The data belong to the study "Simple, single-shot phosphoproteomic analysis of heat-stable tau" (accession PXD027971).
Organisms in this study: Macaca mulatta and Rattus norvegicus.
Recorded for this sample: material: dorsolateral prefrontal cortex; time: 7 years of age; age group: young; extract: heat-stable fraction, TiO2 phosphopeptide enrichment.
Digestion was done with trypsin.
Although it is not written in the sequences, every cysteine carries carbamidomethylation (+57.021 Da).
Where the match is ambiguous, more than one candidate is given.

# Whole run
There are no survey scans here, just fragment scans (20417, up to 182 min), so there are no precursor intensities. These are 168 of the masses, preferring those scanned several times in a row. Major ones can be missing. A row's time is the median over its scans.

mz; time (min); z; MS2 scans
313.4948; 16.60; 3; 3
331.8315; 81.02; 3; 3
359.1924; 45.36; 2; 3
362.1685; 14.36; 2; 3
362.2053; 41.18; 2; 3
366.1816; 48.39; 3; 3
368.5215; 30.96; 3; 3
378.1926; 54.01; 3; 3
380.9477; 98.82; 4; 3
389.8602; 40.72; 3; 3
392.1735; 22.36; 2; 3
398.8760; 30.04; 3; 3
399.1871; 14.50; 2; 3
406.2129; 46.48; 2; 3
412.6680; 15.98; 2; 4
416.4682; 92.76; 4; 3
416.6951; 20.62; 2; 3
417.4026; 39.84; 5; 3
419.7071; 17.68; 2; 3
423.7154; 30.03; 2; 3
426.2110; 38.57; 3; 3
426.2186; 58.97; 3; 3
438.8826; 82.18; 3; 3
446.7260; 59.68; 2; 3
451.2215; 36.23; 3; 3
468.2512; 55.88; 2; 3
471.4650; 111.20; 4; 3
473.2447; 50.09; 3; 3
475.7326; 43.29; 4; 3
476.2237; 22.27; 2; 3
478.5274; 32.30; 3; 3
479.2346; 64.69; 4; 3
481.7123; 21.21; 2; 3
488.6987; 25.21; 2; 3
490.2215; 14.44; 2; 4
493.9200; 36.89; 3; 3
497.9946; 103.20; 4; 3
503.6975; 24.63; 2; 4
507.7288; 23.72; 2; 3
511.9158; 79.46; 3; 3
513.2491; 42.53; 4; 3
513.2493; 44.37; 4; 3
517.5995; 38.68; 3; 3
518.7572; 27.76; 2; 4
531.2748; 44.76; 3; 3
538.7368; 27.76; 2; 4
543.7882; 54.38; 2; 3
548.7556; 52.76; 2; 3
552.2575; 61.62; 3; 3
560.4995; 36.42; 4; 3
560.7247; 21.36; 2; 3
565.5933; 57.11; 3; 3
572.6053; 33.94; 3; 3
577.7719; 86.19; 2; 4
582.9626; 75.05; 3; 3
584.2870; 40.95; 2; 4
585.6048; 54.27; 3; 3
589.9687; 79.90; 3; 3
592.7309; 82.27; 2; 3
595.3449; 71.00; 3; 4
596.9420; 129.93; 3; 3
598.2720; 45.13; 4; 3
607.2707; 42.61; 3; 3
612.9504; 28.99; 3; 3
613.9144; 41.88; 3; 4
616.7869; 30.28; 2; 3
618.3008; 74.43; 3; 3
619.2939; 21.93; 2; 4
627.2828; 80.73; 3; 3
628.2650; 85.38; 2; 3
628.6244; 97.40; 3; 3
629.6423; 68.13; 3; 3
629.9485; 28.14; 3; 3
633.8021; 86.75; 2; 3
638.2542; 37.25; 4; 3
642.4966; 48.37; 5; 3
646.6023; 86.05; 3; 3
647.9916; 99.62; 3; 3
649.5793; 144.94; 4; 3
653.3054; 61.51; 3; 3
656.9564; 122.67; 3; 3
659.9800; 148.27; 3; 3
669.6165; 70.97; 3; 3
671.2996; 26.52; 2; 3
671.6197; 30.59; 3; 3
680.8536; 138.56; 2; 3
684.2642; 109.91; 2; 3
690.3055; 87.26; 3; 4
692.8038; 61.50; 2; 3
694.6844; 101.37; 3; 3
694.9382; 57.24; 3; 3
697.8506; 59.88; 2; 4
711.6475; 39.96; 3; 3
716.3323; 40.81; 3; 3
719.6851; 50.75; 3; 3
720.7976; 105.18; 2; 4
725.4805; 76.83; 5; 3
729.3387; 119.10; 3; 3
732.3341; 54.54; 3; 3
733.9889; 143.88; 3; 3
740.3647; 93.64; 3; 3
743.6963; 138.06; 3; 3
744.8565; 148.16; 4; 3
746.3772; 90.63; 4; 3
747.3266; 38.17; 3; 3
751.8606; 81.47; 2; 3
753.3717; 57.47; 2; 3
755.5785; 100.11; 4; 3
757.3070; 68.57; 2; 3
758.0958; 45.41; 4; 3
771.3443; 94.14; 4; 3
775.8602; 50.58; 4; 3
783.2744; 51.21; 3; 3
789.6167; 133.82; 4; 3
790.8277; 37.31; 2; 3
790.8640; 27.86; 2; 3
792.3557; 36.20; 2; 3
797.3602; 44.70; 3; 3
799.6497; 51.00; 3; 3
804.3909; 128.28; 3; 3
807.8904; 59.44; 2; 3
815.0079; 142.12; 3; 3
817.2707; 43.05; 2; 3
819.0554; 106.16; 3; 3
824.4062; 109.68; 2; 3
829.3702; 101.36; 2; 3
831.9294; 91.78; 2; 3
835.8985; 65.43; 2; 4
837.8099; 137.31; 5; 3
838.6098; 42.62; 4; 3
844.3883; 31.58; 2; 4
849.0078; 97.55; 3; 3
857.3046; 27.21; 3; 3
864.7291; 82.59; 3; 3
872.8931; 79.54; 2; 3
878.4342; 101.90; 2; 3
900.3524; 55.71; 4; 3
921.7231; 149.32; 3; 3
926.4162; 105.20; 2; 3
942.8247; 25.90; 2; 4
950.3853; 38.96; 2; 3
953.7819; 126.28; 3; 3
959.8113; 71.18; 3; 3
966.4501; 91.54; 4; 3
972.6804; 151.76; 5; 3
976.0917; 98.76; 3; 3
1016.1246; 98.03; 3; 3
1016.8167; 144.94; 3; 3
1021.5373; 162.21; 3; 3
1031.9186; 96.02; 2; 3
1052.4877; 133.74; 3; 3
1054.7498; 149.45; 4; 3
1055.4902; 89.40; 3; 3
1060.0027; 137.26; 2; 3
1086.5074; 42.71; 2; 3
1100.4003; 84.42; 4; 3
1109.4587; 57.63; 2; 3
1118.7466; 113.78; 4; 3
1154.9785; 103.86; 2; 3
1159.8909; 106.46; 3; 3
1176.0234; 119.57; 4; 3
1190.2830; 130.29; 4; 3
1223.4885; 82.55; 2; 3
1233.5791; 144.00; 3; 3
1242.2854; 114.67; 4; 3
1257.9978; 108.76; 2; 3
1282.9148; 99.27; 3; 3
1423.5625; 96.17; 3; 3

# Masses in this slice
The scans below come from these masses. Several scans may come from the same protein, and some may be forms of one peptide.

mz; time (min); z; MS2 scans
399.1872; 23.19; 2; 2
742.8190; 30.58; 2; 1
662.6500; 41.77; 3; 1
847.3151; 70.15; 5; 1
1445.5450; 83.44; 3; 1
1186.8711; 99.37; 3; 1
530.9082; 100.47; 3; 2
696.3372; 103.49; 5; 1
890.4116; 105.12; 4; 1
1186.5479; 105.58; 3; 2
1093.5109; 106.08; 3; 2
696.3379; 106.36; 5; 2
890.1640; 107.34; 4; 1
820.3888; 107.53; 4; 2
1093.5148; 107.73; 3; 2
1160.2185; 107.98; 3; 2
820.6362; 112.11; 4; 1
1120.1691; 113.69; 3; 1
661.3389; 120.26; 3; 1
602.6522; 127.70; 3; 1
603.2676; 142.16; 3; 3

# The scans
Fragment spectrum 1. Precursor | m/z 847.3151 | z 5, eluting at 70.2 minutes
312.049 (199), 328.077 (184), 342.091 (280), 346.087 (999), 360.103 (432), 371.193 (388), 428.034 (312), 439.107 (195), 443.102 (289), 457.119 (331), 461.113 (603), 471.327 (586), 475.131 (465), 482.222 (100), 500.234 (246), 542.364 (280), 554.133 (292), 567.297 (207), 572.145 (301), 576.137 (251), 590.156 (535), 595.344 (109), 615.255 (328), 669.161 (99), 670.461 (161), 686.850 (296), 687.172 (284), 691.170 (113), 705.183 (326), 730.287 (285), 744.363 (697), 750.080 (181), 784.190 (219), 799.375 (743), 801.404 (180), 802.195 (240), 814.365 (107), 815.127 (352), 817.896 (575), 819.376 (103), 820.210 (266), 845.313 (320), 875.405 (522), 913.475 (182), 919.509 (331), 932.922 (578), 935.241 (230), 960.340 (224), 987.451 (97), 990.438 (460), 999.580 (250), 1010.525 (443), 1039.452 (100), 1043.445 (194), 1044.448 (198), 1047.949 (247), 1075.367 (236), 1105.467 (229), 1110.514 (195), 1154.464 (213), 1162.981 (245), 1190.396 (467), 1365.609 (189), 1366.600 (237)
Peak labels: y(4) (471.33), y(5) +A (542.36), y(6) +K (670.46), y(9) +AEE (999.58), y(12)++ +DEE (686.85), y(13)++ +D (744.36), y(14)++ +F (817.90), y(15)++ +D (875.41), y(16)++ +D (932.92), y(17)++ +D (990.44), y(18)++ +D (1047.95), y(19)++ +D (1105.47), y(20)++ +D (1162.98), b(4) (371.19), b(5) +E (500.23), b(6) +D (615.26), b(7) +D (730.29), b(8) +D (845.31), b(9) +D (960.34), b(10) +D (1075.37), b(11) +D (1190.40), y(20)-NH3++ (1154.46), b(5)-H2O (482.22), int. DED-H2O (342.09), int. DDD (346.09), int. DED (360.10), int. DDDD (461.11), int. DEDD (475.13)
Rank 1: LAADEDDDDDDEDDDDEDDDDDDFDDEEAEEKAPVKK, probability 0.99
Protein: Nucleophosmin (NPM1, F7AWJ2)

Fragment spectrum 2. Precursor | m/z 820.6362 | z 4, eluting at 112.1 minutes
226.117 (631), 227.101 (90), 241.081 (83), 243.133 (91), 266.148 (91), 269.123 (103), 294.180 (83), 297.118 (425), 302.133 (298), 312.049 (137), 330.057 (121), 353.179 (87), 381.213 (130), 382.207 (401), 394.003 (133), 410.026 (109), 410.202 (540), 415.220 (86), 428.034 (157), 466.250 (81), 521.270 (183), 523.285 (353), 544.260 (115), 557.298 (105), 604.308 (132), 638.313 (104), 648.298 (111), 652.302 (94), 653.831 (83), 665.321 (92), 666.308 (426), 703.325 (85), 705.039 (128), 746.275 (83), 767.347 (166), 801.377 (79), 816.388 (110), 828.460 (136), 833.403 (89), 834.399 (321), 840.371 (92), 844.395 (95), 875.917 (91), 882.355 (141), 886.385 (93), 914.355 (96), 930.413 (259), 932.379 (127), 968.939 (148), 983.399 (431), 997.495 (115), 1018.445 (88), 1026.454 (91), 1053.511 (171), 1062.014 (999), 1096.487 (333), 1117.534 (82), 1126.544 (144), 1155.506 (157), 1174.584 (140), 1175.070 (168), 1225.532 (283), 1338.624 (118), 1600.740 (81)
Peak labels: y(2) +FK (294.18), y(3) +S (381.21), y(5) +AA (523.29), y(6) +D (638.31), y(7) +E (767.35), y(8) +Y (930.41), y(10) +PV (1126.54), y(19)++ (1062.01), y(21)++ +PQ (1174.58), b(22)++ (1175.07), y(19)-NH3++ (1053.51), y(20)-NH3++ (1117.53), b(4)-H3PO4 (410.20), b(7)-H3PO4 (665.32), b(7)-NH3 (746.28), b(9)-H3PO4 (833.40), b(9)-NH3 (914.36), int. PPA (266.15), int. PPAS (353.18), int. PPASPA (521.27), b(9)-H3PO4 M+1 (834.40)
Rank 1: TQT(+79.97)PPASPAPQPTEERLPSSPVYEDAASFK selected as M+1, probability 0.45; alternatively TQTPPAS(+79.97)PAPQPTEERLPSSPVYEDAASFK selected as M+1, probability 0.20; alternatively T(+79.97)QTPPASPAPQPTEERLPSSPVYEDAASFK selected as M+1, probability 0.15; alternatively T(+79.97)Q(+0.98)TPPASPAPQPTEERLPSSPVYEDAASFK, probability 0.05
Protein: Src substrate cortactin (CTTN, A0A1D5RDP4)

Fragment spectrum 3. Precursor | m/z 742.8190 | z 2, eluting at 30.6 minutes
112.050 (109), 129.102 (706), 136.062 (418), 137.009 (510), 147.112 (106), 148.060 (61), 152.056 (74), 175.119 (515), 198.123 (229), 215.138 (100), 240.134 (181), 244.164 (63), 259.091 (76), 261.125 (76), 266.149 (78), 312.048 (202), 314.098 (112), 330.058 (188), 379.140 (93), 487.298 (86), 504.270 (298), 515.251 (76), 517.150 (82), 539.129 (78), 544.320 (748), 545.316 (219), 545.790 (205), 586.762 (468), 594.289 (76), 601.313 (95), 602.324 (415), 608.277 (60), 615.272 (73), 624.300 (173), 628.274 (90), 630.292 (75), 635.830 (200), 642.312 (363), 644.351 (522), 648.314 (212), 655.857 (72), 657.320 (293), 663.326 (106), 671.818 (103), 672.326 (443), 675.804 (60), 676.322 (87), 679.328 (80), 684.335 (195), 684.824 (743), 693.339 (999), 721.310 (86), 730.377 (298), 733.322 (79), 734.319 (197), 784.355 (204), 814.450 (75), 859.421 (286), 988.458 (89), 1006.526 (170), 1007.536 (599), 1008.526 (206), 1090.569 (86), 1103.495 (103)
Peak labels: y(1) +R (175.12), y(5) (544.32), y(7) +GE (730.38), y(8) +E (859.42), y(9) +E (988.46), y(10) +D (1103.50), b(2) +LT (215.14), y(11)-H3PO4++ (586.76)
Rank 1: LTS(+79.97)DEEGEPSGKR, probability 0.90
Protein: RNA polymerase-associated protein LEO1 (LEO1, H9EU16)

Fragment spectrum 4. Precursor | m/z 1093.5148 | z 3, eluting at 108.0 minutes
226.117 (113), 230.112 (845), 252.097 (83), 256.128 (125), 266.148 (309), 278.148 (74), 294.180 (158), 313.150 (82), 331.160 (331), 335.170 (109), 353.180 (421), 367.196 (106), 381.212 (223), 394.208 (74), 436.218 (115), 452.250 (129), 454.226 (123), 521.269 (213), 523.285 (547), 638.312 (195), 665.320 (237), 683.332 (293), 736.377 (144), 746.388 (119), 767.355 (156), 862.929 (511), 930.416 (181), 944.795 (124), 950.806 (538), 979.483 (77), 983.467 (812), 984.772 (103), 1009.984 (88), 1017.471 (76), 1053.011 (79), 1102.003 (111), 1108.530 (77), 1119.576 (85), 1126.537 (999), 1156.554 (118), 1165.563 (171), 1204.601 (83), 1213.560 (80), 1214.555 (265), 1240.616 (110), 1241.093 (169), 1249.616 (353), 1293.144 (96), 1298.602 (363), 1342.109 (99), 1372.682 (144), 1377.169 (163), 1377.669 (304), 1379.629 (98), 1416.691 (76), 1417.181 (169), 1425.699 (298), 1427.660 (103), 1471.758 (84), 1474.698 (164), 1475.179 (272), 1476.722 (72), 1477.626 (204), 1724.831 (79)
Peak labels: y(2) +FK (294.18), y(3) +S (381.21), y(4) +A (452.25), y(5) +A (523.29), y(6) +D (638.31), y(7) +E (767.36), y(8) +Y (930.42), y(10) +PV (1126.54), y(13) +PSS(+79.97) (1477.63), y(19)++ (1102.00), y(21)++ +PQ (1214.56), y(23)++ +PA (1298.60), y(24)++ +S (1342.11), y(27)++ +PPA (1474.70), b(2) +TQ (230.11), b(3) +T (331.16), b(7) (683.33), y(10)-H2O (1108.53), y(13)-H3PO4 (1379.63), y(19)-H3PO4++ (1053.01), y(21)-H3PO4++ (1165.56), y(23)-H3PO4++ (1249.62), y(26)-H3PO4++ (1377.17), y(27)-H3PO4++ (1425.70), b(3)-H2O (313.15), b(7)-H2O (665.32), b(12)-NH3 (1156.55), int. PQ (226.12), int. PAS (256.13), int. PPA (266.15), int. PPAS (353.18), int. TPPA (367.20), int. PAPQ (394.21), int. PPASPA (521.27), y(26)-H3PO4++ M+1 (1377.67)
Rank 1: TQTPPASPAPQPTEERLPSS(+79.97)PVYEDAASFK, probability 0.60; alternatively TQTPPASPAPQPTEERLPS(+79.97)SPVYEDAASFK, probability 0.35
Localization is not certain.
Protein: Src substrate cortactin (CTTN, A0A1D5RDP4)

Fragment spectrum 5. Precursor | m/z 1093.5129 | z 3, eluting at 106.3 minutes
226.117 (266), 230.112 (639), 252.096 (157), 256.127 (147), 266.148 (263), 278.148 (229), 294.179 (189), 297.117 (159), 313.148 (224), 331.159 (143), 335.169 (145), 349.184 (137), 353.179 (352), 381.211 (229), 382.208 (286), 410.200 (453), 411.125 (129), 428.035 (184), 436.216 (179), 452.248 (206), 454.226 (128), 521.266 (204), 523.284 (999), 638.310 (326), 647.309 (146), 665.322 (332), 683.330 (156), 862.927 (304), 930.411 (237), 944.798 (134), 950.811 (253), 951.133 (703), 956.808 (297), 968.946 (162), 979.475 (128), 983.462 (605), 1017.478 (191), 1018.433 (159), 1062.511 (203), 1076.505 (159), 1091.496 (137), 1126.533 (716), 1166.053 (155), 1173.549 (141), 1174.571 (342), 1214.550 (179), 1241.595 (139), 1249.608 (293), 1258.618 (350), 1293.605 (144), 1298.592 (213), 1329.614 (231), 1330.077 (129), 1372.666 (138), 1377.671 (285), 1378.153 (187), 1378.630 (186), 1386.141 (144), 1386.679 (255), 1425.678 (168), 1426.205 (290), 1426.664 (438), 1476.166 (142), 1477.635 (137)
Peak labels: y(2) +FK (294.18), y(3) +S (381.21), y(4) +A (452.25), y(5) +A (523.28), y(6) +D (638.31), y(8) +YE (930.41), y(10) +PV (1126.53), y(21)++ (1214.55), y(23)++ +PA (1298.59), y(27)+++ (983.46), b(2) +TQ (230.11), b(3) +T (331.16), b(7) (683.33), y(23)-H3PO4++ (1249.61), b(3)-H2O (313.15), b(4)-H2O (410.20), b(7)-H2O (665.32), b(22)-H2O++ (1166.05), int. PQ (226.12), int. PAS (256.13), int. PPA (266.15), int. PPAS (353.18), int. PPASPA (521.27)
Rank 1: TQTPPASPAPQPTEERLPSS(+79.97)PVYEDAASFK, probability 0.70; alternatively TQTPPASPAPQPTEERLPS(+79.97)SPVYEDAASFK, probability 0.15; alternatively something unlisted, probability 0.15
Localization is not certain.
Protein: Src substrate cortactin (CTTN, A0A1D5RDP4)

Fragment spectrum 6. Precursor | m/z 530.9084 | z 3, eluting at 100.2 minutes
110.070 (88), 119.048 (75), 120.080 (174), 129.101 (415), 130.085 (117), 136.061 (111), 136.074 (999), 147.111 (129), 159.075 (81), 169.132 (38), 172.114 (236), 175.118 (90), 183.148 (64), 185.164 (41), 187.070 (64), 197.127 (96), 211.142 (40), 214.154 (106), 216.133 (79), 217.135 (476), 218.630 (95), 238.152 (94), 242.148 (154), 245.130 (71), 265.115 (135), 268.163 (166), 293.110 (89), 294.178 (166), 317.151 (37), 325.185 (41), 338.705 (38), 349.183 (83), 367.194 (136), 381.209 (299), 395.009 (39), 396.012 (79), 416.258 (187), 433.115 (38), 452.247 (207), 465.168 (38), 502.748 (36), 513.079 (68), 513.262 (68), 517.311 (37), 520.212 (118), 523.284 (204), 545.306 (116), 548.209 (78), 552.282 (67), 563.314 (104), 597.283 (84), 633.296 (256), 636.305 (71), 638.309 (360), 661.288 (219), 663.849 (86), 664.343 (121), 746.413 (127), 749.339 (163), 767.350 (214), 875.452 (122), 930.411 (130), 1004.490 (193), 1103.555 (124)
Peak labels: y(1) +K (147.11), y(2) +F (294.18), y(3) +S (381.21), y(4) +A (452.25), y(5) +A (523.28), y(6) +D (638.31), y(7) +E (767.35), y(8) +Y (930.41), b(2) +LP (211.14), b(4) +SS(+79.97) (465.17), b(6) +PV (661.29), y(1)-H2O (129.10), y(1)-NH3 (130.09), y(7)-H2O (749.34), b(4)-H3PO4 (367.19), b(6)-H3PO4 (563.31), a(2) (183.15), a(6) (633.30), int. AS (159.08), int. PV-CO (169.13), int. DA (187.07), int. PV (197.13), int. YE-CO (265.12), int. YE (293.11), int. PSS(+79.97)PV (548.21), immonium F (120.08), immonium Y (136.07)
Rank 1: LPSS(+79.97)PVYEDAASFK, probability 0.65; alternatively LPS(+79.97)SPVYEDAASFK, probability 0.35
Localization is not certain.
Protein: Src substrate cortactin (CTTN, A0A1D5RDP4)

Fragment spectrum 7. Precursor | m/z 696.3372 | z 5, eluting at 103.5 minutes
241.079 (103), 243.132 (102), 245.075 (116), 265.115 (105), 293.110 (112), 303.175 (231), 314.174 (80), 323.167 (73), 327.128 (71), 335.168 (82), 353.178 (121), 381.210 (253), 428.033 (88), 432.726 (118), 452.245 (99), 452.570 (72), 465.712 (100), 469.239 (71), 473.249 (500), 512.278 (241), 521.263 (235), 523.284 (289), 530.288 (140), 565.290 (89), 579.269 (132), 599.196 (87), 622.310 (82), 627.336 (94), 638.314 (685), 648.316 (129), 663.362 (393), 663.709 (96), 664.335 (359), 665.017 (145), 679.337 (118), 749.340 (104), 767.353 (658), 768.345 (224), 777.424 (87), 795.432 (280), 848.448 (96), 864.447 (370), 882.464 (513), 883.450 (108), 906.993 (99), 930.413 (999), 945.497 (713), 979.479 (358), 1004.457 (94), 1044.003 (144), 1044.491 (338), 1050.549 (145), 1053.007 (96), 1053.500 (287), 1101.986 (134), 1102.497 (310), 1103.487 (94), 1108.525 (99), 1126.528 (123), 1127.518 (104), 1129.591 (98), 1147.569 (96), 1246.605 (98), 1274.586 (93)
Peak labels: y(3) +SFK (381.21), y(4) +A (452.25), y(5) +A (523.28), y(6) +D (638.31), y(7) +E (767.35), y(8) +Y (930.41), y(8)++ (465.71), y(10) +PV (1126.53), y(19)++ (1101.99), b(5) (530.29), b(6) +P (627.34), b(6)++ (314.17), b(8) +PA (795.43), b(9) +S (882.46), b(11) +PA (1050.55), y(7)-H2O (749.34), y(10)-H2O (1108.53), y(19)-H3PO4++ (1053.01), b(5)-H2O (512.28), b(8)-H2O (777.42), b(9)-H2O (864.45), b(9)-H2O++ (432.73), b(12)-H2O (1129.59), b(12)-H2O++ (565.29), int. ED (245.08), int. YE-CO (265.12), int. YE (293.11), int. PQP (323.17), int. PPAS (353.18), y(19)++ M+1 (1102.50)
Rank 1: AKTQTPPASPAPQPTEERLPSS(+79.97)PVYEDAASFK, probability 0.60; alternatively AKTQTPPASPAPQPTEERLPS(+79.97)SPVYEDAASFK, probability 0.20; alternatively AKTQTPPASPAPQPT(+79.97)EERLPSSPVYEDAASFK, probability 0.05
Localization is not certain.
Protein: Src substrate cortactin (CTTN, A0A1D5RDP4)

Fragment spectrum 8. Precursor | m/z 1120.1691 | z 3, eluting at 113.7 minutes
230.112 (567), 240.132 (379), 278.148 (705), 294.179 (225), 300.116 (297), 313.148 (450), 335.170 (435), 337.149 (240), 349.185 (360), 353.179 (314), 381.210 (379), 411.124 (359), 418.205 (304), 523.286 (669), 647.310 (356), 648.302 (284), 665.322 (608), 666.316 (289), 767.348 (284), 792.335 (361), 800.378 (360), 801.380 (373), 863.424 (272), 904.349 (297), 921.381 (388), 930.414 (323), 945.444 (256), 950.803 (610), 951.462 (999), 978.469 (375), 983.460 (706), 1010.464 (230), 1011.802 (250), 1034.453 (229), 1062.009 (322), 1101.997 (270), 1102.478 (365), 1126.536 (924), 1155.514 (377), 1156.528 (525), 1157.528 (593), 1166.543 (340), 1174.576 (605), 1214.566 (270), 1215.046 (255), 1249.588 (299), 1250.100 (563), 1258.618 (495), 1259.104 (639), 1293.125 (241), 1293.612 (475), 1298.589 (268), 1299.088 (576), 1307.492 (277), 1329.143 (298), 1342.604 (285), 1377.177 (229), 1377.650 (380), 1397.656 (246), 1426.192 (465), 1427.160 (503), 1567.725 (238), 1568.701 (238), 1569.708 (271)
Peak labels: y(2) +FK (294.18), y(3) +S (381.21), y(5) +AA (523.29), y(7) +ED (767.35), y(8) +Y (930.41), y(10) +PV (1126.54), y(13) +PSS (1397.66), y(19)++ (1062.01), y(21)++ +PQ (1174.58), y(23)++ +PA (1258.62), y(25)++ +AS(+79.97) (1377.65), y(27)+++ +PP (983.46), b(2) +TQ (230.11), b(3) +T(+79.97) (411.12), b(22)++ (1215.05), y(23)-H2O++ (1249.59), y(23)-NH3++ (1250.10), y(24)-H3PO4++ (1293.13), y(26)-H3PO4++ (1377.18), b(3)-H3PO4 (313.15)
Rank 1: TQT(+79.97)PPAS(+79.97)PAPQPTEERLPSSPVYEDAASFK, probability 0.55; alternatively TQT(+79.97)PPASPAPQPT(+79.97)EERLPSSPVYEDAASFK, probability 0.25; alternatively TQT(+79.97)PPASPAPQPTEERLPSS(+79.97)PVYEDAASFK, probability 0.10
Localization is not certain.
Protein: Src substrate cortactin (CTTN, A0A1D5RDP4)

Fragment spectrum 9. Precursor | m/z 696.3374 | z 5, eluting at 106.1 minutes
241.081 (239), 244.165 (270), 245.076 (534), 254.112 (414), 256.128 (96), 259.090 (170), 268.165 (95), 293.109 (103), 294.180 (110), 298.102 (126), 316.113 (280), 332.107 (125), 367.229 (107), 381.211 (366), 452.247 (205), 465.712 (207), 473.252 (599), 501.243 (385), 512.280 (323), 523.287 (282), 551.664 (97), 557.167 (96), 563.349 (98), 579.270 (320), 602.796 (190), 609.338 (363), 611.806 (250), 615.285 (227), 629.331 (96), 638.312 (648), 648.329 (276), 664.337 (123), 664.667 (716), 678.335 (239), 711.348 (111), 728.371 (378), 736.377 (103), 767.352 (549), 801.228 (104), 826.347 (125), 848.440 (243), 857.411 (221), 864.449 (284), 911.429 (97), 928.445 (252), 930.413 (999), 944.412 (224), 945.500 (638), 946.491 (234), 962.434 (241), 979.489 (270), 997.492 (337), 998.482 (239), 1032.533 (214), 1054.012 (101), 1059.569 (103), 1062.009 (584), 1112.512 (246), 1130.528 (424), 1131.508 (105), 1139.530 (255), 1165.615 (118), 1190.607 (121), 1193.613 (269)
Peak labels: y(2) +FK (294.18), y(3) +S (381.21), y(4) +A (452.25), y(5) +A (523.29), y(6) +D (638.31), y(7) +E (767.35), y(8) +Y (930.41), y(8)++ (465.71), y(19)++ (1062.01), b(9) (962.43), b(11) +PA (1130.53), b(5)-H3PO4 (512.28), b(6)-H3PO4 (609.34), b(9)-H3PO4 (864.45), b(9)-H2O (944.41), b(11)-H3PO4 (1032.53), b(11)-H2O (1112.51), b(13)-H3PO4++ (629.33), b(15)-H3PO4++ (728.37), b(17)-H3PO4++ (857.41), int. EE-H2O (241.08), int. ED (245.08), int. PAS (256.13), int. EE (259.09), int. YE (293.11), int. EDA-H2O (298.10), int. EDA (316.11)
Rank 1: AKTQT(+79.97)PPASPAPQPTEERLPSSPVYEDAASFK, probability 0.75; alternatively AKT(+79.97)QTPPASPAPQPTEERLPSSPVYEDAASFK, probability 0.10; alternatively something unlisted, probability 0.15
Localization is not certain.
Protein: Src substrate cortactin (CTTN, A0A1D5RDP4)

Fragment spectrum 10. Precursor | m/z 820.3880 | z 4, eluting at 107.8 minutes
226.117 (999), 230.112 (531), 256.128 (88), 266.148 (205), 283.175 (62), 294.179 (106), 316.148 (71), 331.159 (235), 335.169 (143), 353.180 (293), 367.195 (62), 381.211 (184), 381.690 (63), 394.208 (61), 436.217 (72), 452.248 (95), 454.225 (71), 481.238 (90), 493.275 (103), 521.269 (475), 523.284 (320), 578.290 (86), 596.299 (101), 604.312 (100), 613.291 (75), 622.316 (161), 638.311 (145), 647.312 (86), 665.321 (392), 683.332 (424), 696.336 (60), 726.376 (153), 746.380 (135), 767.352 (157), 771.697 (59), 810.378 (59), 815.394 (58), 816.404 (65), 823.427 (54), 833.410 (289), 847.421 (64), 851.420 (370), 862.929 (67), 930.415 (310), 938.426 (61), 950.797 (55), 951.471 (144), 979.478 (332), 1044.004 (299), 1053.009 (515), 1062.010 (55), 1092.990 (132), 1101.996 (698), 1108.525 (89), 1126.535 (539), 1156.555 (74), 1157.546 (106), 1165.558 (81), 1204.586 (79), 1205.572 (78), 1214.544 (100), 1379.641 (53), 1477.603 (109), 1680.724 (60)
Peak labels: y(2) +FK (294.18), y(3) +S (381.21), y(4) +A (452.25), y(5) +A (523.28), y(6) +D (638.31), y(7) +E (767.35), y(8) +Y (930.42), y(10) +PV (1126.54), y(13) +PSS(+79.97) (1477.60), y(16)++ +ERL (938.43), y(19)++ +PTE (1102.00), y(21)++ +PQ (1214.54), b(2) +TQ (230.11), b(3) +T (331.16), b(6) +PPA (596.30), b(7) +S (683.33), b(9) +PA (851.42), y(10)-H2O (1108.53), y(13)-H3PO4 (1379.64), y(19)-H3PO4++ (1053.01), y(19)-H2O++ (1092.99), y(21)-H3PO4++ (1165.56), b(6)-H2O (578.29), b(7)-H2O (665.32), b(9)-H2O (833.41), b(12)-NH3 (1156.56), a(9) (823.43), int. PQ (226.12), int. PAS (256.13), int. PPA (266.15), int. PPAS (353.18), int. TPPA (367.20), int. PAPQ (394.21), int. PPASPA (521.27), int. PTEER (613.29), int. PTEERL (726.38)
Rank 1: TQTPPASPAPQPTEERLPSS(+79.97)PVYEDAASFK, probability 0.80; alternatively TQTPPASPAPQPTEERLPS(+79.97)SPVYEDAASFK, probability 0.15
Localization is not certain.
Protein: Src substrate cortactin (CTTN, A0A1D5RDP4)

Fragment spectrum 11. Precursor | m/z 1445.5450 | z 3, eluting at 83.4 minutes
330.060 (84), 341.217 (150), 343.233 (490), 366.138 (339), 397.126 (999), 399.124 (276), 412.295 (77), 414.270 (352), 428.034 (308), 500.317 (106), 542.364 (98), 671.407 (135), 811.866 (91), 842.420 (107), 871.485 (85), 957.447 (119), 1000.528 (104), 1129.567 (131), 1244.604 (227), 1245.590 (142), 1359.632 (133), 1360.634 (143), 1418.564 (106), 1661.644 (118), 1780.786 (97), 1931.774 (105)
Peak labels: y(3) +PVK (343.23), y(4) +A (414.27), y(5) +K (542.36), y(6) +E (671.41), y(8) +AE (871.49), y(9) +E (1000.53), y(10) +E (1129.57), y(11) +D (1244.60), y(12) +D (1359.63), b(4) (412.30), b(8) (842.42), b(9) +D (957.45), b(15) (1661.64), y(12) M+1 (1360.63)
Rank 1: VKLAADEDDDDDDEDDDDEDDDDDDFDDEEAEEKAPVK selected as M+3, probability 0.90
Protein: Nucleophosmin (NPM1, F7AWJ2)

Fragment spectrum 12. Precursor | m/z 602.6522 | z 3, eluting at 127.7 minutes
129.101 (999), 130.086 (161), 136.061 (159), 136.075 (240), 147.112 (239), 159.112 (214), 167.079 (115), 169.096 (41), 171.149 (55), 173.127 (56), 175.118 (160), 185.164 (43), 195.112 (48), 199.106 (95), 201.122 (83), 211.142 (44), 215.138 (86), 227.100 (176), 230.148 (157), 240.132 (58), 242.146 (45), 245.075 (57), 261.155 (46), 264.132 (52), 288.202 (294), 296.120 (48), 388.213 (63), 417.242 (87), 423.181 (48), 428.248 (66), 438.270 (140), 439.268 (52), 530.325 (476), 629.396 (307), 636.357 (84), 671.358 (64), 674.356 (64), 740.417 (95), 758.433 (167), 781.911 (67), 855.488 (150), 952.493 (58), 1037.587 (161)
Peak labels: y(1) +R (175.12), y(2) +L (288.20), y(3) +E (417.24), y(4) +L (530.33), y(5) +V (629.40), y(6) +E (758.43), y(7) +P (855.49), y(7)++ (428.25), b(2) +TK (230.15), y(9)-H3PO4 (1037.59)
Rank 1: TKLEQALS(+79.97)PEVLELR, probability 0.99
Protein: BolA-like protein 1 (BOLA1, F7FGU2)

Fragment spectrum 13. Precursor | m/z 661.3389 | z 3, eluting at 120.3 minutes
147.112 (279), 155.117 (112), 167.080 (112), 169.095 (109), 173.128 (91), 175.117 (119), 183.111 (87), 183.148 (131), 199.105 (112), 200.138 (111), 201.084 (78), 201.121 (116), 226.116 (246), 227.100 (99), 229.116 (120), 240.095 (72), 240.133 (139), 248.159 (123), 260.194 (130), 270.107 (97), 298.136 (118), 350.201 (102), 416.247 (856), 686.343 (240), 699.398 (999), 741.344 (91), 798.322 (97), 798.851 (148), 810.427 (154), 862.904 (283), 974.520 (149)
Peak labels: y(1) +K (147.11), y(2) +T (248.16), y(4) +PA (416.25), y(7) +PSV (699.40), y(7)++ (350.20), y(9) +FQ (974.52), y(8)-NH3 (810.43), int. PA (169.10), int. LD-CO (201.12), int. QP (226.12), int. LD (229.12)
Rank 1: ASS(+79.97)LDLNKVFQPSVPATK, probability 0.45; alternatively AS(+79.97)SLDLNKVFQPSVPATK, probability 0.40
Localization is not certain.
Protein: RALBP1 associated Eps domain containing 2 (REPS2, F7CLI2)

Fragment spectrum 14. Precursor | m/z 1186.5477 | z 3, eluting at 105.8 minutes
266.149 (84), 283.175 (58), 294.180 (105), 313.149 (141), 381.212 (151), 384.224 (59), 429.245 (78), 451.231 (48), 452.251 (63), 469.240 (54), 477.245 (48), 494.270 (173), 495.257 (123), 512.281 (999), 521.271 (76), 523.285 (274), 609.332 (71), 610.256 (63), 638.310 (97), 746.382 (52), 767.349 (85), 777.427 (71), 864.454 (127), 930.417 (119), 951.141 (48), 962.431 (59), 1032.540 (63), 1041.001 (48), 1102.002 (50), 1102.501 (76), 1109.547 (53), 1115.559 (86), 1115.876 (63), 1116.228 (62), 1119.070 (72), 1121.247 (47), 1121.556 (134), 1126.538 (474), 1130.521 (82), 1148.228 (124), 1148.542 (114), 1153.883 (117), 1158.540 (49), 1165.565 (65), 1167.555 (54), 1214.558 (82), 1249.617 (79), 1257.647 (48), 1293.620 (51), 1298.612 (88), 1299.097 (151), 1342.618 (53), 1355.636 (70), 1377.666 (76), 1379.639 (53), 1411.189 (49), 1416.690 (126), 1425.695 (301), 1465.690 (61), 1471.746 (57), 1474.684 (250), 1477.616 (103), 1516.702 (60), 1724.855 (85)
Peak labels: y(2) +FK (294.18), y(3) +S (381.21), y(4) +A (452.25), y(5) +A (523.29), y(6) +D (638.31), y(7) +E (767.35), y(8) +Y (930.42), y(10) +PV (1126.54), y(13) +PSS(+79.97) (1477.62), y(19)++ (1102.00), y(21)++ +PQ (1214.56), y(23)++ +PA (1298.61), y(27)++ (1474.68), b(4) (429.25), b(5) +T(+79.97) (610.26), b(9) (962.43), b(11) +PA (1130.52), b(13) +PQ (1355.64), b(19)++ (1041.00), y(13)-H3PO4 (1379.64), y(21)-H3PO4++ (1165.57), y(23)-H3PO4++ (1249.62), y(27)-H3PO4++ (1425.70), y(27)-H2O++ (1465.69), b(3)-H2O (283.18), b(5)-H3PO4 (512.28), b(6)-H3PO4 (609.33), b(8)-H3PO4 (777.43), b(9)-H3PO4 (864.45), b(11)-H3PO4 (1032.54), b(13)-H3PO4 (1257.65), b(22)-H3PO4++ (1167.56), precursor-H3PO4+++ (1153.88), int. PPA (266.15), int. PPASPA (521.27), y(19)++ M+1 (1102.50)
Rank 1: AKTQT(+79.97)PPASPAPQPTEERLPSS(+79.97)PVYEDAASFK, probability 0.85; alternatively AKTQT(+79.97)PPASPAPQPTEERLPS(+79.97)SPVYEDAASFK, probability 0.10
Localization is not certain.
Protein: Src substrate cortactin (CTTN, A0A1D5RDP4)

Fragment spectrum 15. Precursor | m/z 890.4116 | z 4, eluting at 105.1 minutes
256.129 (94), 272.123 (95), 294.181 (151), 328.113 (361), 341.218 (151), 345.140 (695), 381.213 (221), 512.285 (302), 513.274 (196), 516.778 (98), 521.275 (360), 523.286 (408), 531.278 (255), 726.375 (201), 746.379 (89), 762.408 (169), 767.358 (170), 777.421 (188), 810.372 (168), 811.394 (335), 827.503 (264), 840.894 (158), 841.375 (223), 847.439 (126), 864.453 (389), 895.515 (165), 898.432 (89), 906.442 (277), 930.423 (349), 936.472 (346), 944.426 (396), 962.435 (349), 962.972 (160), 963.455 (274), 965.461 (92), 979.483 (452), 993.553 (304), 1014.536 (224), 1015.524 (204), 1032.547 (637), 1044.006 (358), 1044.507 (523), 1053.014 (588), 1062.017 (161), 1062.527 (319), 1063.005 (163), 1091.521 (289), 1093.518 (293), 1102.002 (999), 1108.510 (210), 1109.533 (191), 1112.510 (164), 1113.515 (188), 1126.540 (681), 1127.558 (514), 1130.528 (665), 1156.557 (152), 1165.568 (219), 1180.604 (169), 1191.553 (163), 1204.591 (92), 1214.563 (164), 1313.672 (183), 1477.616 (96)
Peak labels: y(2) +FK (294.18), y(3) +S (381.21), y(5) +AA (523.29), y(7) +ED (767.36), y(8) +Y (930.42), y(10) +PV (1126.54), y(13) +PSS(+79.97) (1477.62), y(19)++ (1102.00), y(21)++ +PQ (1214.56), b(9) (962.44), b(11) +PA (1130.53), y(19)-H3PO4++ (1053.01), y(21)-H3PO4++ (1165.57), b(5)-H3PO4 (512.29), b(8)-H3PO4 (777.42), b(9)-H3PO4 (864.45), b(9)-H2O (944.43), b(11)-H3PO4 (1032.55), b(11)-H2O (1112.51), b(11)-H3PO4++ (516.78), int. PAS (256.13), int. DAAS (345.14), int. PPASPA (521.28), int. PTEERL (726.38), b(11)-H2O M+1 (1113.52)
Rank 1: AKTQT(+79.97)PPASPAPQPTEERLPSS(+79.97)PVYEDAASFK selected as M+1, probability 0.55; alternatively AKTQT(+79.97)PPASPAPQPTEERLPS(+79.97)SPVYEDAASFK selected as M+1, probability 0.10; alternatively AKTQT(+79.97)PPASPAPQPT(+79.97)EERLPSSPVYEDAASFK selected as M+1, probability 0.10; alternatively something unlisted, probability 0.25
Localization is not certain.
Protein: Src substrate cortactin (CTTN, A0A1D5RDP4), if the peptide is right

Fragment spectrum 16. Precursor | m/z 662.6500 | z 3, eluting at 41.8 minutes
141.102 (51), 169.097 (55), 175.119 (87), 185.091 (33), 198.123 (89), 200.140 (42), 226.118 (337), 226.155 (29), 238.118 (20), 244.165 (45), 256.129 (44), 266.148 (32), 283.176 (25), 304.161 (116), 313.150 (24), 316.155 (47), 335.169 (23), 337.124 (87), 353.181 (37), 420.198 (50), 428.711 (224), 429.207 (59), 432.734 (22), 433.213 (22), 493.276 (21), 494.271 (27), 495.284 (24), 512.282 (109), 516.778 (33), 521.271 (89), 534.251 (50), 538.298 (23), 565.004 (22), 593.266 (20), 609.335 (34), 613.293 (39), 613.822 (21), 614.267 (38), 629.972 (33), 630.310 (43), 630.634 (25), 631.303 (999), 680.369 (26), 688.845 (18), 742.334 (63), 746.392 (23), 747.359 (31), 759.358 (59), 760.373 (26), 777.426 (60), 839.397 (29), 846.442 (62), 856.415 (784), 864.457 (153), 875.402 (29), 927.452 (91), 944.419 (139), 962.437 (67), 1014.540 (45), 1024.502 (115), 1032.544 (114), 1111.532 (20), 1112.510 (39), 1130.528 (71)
Compared with scan 14, the neutral mass is about 1571.69 Da lighter. Shared peaks include that scan's b(9) and b(11). Moved by the same mass, divided by the ion's charge: that scan's y(19)++ to 316.16 (y(5)++ here), y(21)++ to 428.71 (y(7)++ here), y(27)++ to 688.85 (y(13)++ here).
Peak labels: y(1) +R (175.12), y(2) +E (304.16), y(4) +TE (534.25), y(5) +P (631.30), y(5)++ (316.16), y(6) +Q (759.36), y(7) +P (856.42), y(7)++ (428.71), y(8) +A (927.45), y(9) +P (1024.50), y(10) +S (1111.53), y(13)++ +PPA (688.85), b(2) +AK (200.14), b(8) (875.40), b(9) +S (962.44), b(11) +PA (1130.53), y(5)-H2O (613.29), y(6)-NH3 (742.33), y(7)-NH3 (839.40), y(7)-NH3++ (420.20), b(3)-H2O (283.18), b(5)-H3PO4 (512.28), b(6)-H3PO4 (609.34), b(8)-H3PO4 (777.43), b(9)-H3PO4 (864.46), b(9)-H2O (944.42), b(9)-H3PO4++ (432.73), b(11)-H3PO4 (1032.54), b(11)-H2O (1112.51), b(11)-H3PO4++ (516.78), int. PA-CO (141.10), int. PA (169.10), int. SP (185.09), int. PQ-CO (198.12), int. PQ (226.12), int. PAS-H2O (238.12), int. PAS (256.13), int. PPA (266.15), int. PPAS (353.18), int. PPASPA (521.27)
Rank 1: AKTQT(+79.97)PPASPAPQPTEER, probability 0.85; alternatively AKT(+79.97)QTPPASPAPQPTEER, probability 0.15
Localization is not certain.
Protein: Src substrate cortactin (CTTN, A0A1D5RDP4)

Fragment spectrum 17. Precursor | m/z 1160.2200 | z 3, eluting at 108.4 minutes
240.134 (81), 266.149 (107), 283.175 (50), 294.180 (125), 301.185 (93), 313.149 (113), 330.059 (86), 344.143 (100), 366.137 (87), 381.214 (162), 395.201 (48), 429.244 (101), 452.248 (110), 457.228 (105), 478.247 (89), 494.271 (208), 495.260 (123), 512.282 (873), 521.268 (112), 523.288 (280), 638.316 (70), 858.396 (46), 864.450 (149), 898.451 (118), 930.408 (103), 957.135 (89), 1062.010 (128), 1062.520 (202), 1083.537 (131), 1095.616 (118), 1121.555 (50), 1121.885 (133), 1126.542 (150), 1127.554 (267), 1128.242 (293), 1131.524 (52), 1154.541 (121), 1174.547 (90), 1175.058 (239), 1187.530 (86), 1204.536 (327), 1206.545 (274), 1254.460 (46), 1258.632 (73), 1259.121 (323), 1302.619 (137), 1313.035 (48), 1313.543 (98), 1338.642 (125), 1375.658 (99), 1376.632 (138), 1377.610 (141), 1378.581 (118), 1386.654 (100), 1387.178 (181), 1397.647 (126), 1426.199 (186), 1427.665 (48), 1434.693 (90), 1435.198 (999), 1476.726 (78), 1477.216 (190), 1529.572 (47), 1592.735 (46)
Relative to scan 14, the neutral mass is about 78.98 Da lighter. Recurring here: scan 14's b(4), y(2), y(3), y(4), y(5), y(6), y(8) and y(10). Shifted by that mass, divided by the ion's charge: that scan's y(21)++ to 1175.06, y(23)++ to 1259.12.
Peak labels: y(2) +FK (294.18), y(3) +S (381.21), y(4) +A (452.25), y(5) +A (523.29), y(6) +D (638.32), y(8) +YE (930.41), y(10) +PV (1126.54), y(13) +PSS (1397.65), y(16)++ +ERL (898.45), y(19)++ +PTE (1062.01), y(21)++ +PQ(+0.98) (1175.06), y(23)++ +PA (1259.12), b(3) +AKT (301.19), b(4) +Q (429.24), y(27)-H3PO4++ (1426.20), y(28)-H3PO4++ (1476.73), b(3)-H2O (283.18), b(5)-H2O (512.28), b(9)-H3PO4 (864.45), b(13)-H3PO4 (1258.63), precursor-H3PO4+++ (1127.55), precursor-NH3+++ (1154.54), int. PPA (266.15), y(19)++ M+1 (1062.52), y(28)-H3PO4++ M+1 (1477.22)
Rank 1: AKTQTPPAS(+79.97)PAPQ(+0.98)PTEERLPSSPVYEDAASFK, probability 0.75; alternatively AKTQT(+79.97)PPASPAPQPTEERLPSSPVYEDAASFK selected as M+1, probability 0.10; alternatively something unlisted, probability 0.15
Protein: Src substrate cortactin (CTTN, A0A1D5RDP4)

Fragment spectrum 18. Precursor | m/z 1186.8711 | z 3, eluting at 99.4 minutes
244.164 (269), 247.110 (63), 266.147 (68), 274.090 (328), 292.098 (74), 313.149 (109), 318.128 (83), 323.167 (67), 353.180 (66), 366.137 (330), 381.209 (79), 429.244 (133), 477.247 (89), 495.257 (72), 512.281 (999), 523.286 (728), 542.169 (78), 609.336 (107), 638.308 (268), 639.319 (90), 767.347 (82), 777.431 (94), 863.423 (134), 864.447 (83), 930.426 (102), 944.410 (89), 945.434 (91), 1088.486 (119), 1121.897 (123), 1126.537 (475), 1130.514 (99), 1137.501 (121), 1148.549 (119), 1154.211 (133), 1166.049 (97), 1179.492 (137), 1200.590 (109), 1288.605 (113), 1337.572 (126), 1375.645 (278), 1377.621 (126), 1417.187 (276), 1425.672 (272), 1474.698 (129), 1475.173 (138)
Peak labels: y(3) +SFK (381.21), y(5) +AA (523.29), y(6) +D (638.31), y(7) +E (767.35), y(8) +Y (930.43), y(10) +PV (1126.54), y(20)++ (1166.05), y(25)++ (1377.62), y(27)++ +PP (1474.70), b(4) (429.24), b(11) (1130.51), b(5)-H3PO4 (512.28), b(6)-H3PO4 (609.34), b(8)-H3PO4 (777.43), b(9)-H3PO4 (864.45), b(9)-H2O (944.41), int. PPA (266.15), int. PQP (323.17), int. PPAS (353.18)
Rank 1: AKTQT(+79.97)PPASPAPQPTEERLPSS(+79.97)PVYEDAASFK selected as M+1, probability 0.55; alternatively AKTQT(+79.97)PPASPAPQPTEERLPS(+79.97)SPVYEDAASFK selected as M+1, probability 0.10; alternatively AKTQT(+79.97)PPASPAPQ(+0.98)PT(+79.97)EERLPSSPVYEDAASFK, probability 0.05; alternatively AKTQT(+79.97)PPASPAPQPT(+79.97)EERLPSSPVYEDAASFK selected as M+1, probability 0.05; alternatively something unlisted, probability 0.25
Protein: Src substrate cortactin (CTTN, A0A1D5RDP4), if the peptide is right

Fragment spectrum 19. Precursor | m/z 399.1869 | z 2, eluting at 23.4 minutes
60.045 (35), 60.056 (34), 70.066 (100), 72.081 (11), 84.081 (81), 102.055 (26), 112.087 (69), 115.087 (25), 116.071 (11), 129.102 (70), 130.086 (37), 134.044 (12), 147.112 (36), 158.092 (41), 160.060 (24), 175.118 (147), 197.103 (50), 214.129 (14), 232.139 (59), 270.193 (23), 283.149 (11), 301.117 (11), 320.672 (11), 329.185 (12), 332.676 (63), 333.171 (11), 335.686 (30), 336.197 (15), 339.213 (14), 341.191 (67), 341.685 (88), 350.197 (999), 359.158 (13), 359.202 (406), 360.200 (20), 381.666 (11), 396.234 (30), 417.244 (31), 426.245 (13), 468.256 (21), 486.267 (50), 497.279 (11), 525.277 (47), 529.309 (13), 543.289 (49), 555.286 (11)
Peak labels: -
Rank 1: no confident match

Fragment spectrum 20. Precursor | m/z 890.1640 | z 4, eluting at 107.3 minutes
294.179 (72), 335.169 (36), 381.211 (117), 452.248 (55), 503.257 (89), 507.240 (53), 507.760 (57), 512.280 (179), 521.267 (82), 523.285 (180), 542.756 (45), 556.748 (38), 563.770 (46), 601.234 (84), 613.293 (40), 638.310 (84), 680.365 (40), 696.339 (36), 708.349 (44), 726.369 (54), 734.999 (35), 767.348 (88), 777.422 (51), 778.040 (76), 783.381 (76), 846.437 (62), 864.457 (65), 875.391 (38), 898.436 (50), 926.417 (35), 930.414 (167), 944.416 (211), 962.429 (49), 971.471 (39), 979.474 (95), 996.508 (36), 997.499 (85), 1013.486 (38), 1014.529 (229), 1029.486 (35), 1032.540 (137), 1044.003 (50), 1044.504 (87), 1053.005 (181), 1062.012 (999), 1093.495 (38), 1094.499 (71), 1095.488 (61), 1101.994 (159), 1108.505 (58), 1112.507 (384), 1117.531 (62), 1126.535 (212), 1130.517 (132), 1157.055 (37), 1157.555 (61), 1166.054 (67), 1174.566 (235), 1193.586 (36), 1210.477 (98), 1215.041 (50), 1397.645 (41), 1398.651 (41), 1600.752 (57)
The same neutral mass as scan 14, at another charge, but 2 min later. A modification may sit on another residue here, which would move the fragments between the two sites. The peaks in common include scan 14's y(2), y(3), y(4), y(5), y(6), y(7), y(8) and y(10).
Peak labels: y(2) +FK (294.18), y(3) +S (381.21), y(4) +A (452.25), y(5) +A (523.29), y(6) +D (638.31), y(7) +E (767.35), y(8) +Y (930.41), y(9) +V (1029.49), y(10) +P (1126.54), y(10)++ (563.77), y(13) +PSS (1397.65), y(16)++ +ERL (898.44), y(18)++ +TE (1013.49), y(19)++ +P (1062.01), y(19)+++ (708.35), y(21)++ +PQ (1174.57), y(21)+++ (783.38), b(8) (875.39), b(11) +S(+79.97)PA (1210.48), y(19)-H2O++ (1053.01), y(20)-NH3++ (1117.53), y(21)-NH3++ (1166.05), b(5)-H3PO4 (512.28), b(8)-H3PO4 (777.42), b(9)-H3PO4 (944.42), b(11)-H3PO4 (1112.51), int. PPAS(+79.97)PA (601.23), int. PTEER (613.29), int. PTEERL (726.37), y(13) M+1 (1398.65)
Rank 1: AKTQT(+79.97)PPAS(+79.97)PAPQPTEERLPSSPVYEDAASFK, probability 0.55; alternatively AKTQT(+79.97)PPASPAPQPT(+79.97)EERLPSSPVYEDAASFK, probability 0.20; alternatively AKTQT(+79.97)PPASPAPQPTEERLPSS(+79.97)PVYEDAASFK, probability 0.10; alternatively AKT(+79.97)QTPPAS(+79.97)PAPQPTEERLPSSPVYEDAASFK, probability 0.10
Localization is not certain.
Protein: Src substrate cortactin (CTTN, A0A1D5RDP4)

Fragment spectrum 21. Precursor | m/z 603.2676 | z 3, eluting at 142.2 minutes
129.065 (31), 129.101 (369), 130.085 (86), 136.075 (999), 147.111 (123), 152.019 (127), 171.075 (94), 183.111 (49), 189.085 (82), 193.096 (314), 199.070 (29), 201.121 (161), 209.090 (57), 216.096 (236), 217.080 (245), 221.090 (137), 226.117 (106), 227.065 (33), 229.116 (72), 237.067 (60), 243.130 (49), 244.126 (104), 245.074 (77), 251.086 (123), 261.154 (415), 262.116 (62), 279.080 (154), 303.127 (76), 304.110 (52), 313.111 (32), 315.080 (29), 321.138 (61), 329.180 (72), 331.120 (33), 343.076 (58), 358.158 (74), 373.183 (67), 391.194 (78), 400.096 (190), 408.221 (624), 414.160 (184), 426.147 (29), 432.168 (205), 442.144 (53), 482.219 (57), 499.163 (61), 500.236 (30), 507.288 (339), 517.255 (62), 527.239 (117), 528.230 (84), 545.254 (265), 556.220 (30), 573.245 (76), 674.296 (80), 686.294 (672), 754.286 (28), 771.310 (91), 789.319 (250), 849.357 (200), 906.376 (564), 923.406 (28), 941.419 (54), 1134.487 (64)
Peak labels: -
Rank 1: unknown

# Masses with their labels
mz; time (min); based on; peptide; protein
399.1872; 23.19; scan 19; unknown; -
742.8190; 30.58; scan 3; LTS(+79.97)DEEGEPSGKR; LEO1
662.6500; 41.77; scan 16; AKTQT(+79.97)PPASPAPQPTEER (site uncertain); CTTN
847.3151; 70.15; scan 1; LAADEDDDDDDEDDDDEDDDDDDFDDEEAEEKAPVKK; NPM1
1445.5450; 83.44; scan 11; VKLAADEDDDDDDEDDDDEDDDDDDFDDEEAEEKAPVK selected as M+3; NPM1
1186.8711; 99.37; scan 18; AKTQT(+79.97)PPASPAPQPTEERLPSS(+79.97)PVYEDAASFK selected as M+1 (uncertain); CTTN, if the peptide is right
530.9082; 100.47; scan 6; LPSS(+79.97)PVYEDAASFK (site uncertain); CTTN
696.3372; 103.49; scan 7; AKTQTPPASPAPQPTEERLPSS(+79.97)PVYEDAASFK (site uncertain); CTTN
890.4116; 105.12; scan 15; AKTQT(+79.97)PPASPAPQPTEERLPSS(+79.97)PVYEDAASFK selected as M+1 (uncertain); CTTN, if the peptide is right
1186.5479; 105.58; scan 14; AKTQT(+79.97)PPASPAPQPTEERLPSS(+79.97)PVYEDAASFK (site uncertain); CTTN
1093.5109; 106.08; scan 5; TQTPPASPAPQPTEERLPSS(+79.97)PVYEDAASFK (site uncertain); CTTN
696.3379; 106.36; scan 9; AKTQT(+79.97)PPASPAPQPTEERLPSSPVYEDAASFK (site uncertain); CTTN
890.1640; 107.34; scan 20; AKTQT(+79.97)PPAS(+79.97)PAPQPTEERLPSSPVYEDAASFK (site uncertain); CTTN
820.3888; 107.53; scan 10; TQTPPASPAPQPTEERLPSS(+79.97)PVYEDAASFK (site uncertain); CTTN
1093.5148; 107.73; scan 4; TQTPPASPAPQPTEERLPSS(+79.97)PVYEDAASFK (site uncertain); CTTN
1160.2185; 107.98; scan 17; AKTQTPPAS(+79.97)PAPQ(+0.98)PTEERLPSSPVYEDAASFK (modification uncertain); CTTN
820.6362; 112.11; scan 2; TQT(+79.97)PPASPAPQPTEERLPSSPVYEDAASFK selected as M+1 (modification uncertain); CTTN
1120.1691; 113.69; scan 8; TQT(+79.97)PPAS(+79.97)PAPQPTEERLPSSPVYEDAASFK (site uncertain); CTTN
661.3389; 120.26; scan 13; ASS(+79.97)LDLNKVFQPSVPATK (site uncertain); REPS2
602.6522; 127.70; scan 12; TKLEQALS(+79.97)PEVLELR; BOLA1
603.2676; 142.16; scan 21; unknown; -

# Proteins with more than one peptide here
- Scans 1 and 11: 2 peptides of Nucleophosmin (NPM1, F7AWJ2). These scans cover residues 156-194 of its 294 residues.
- Scans 2, 4, 5, 6, 7, 8, 9, 10, 14, 16, 17 and 20: 4 peptides of Src substrate cortactin (CTTN, A0A1D5RDP4). These scans cover residues 413-444 of its 566 residues. Scans 15 and 18 may belong here too.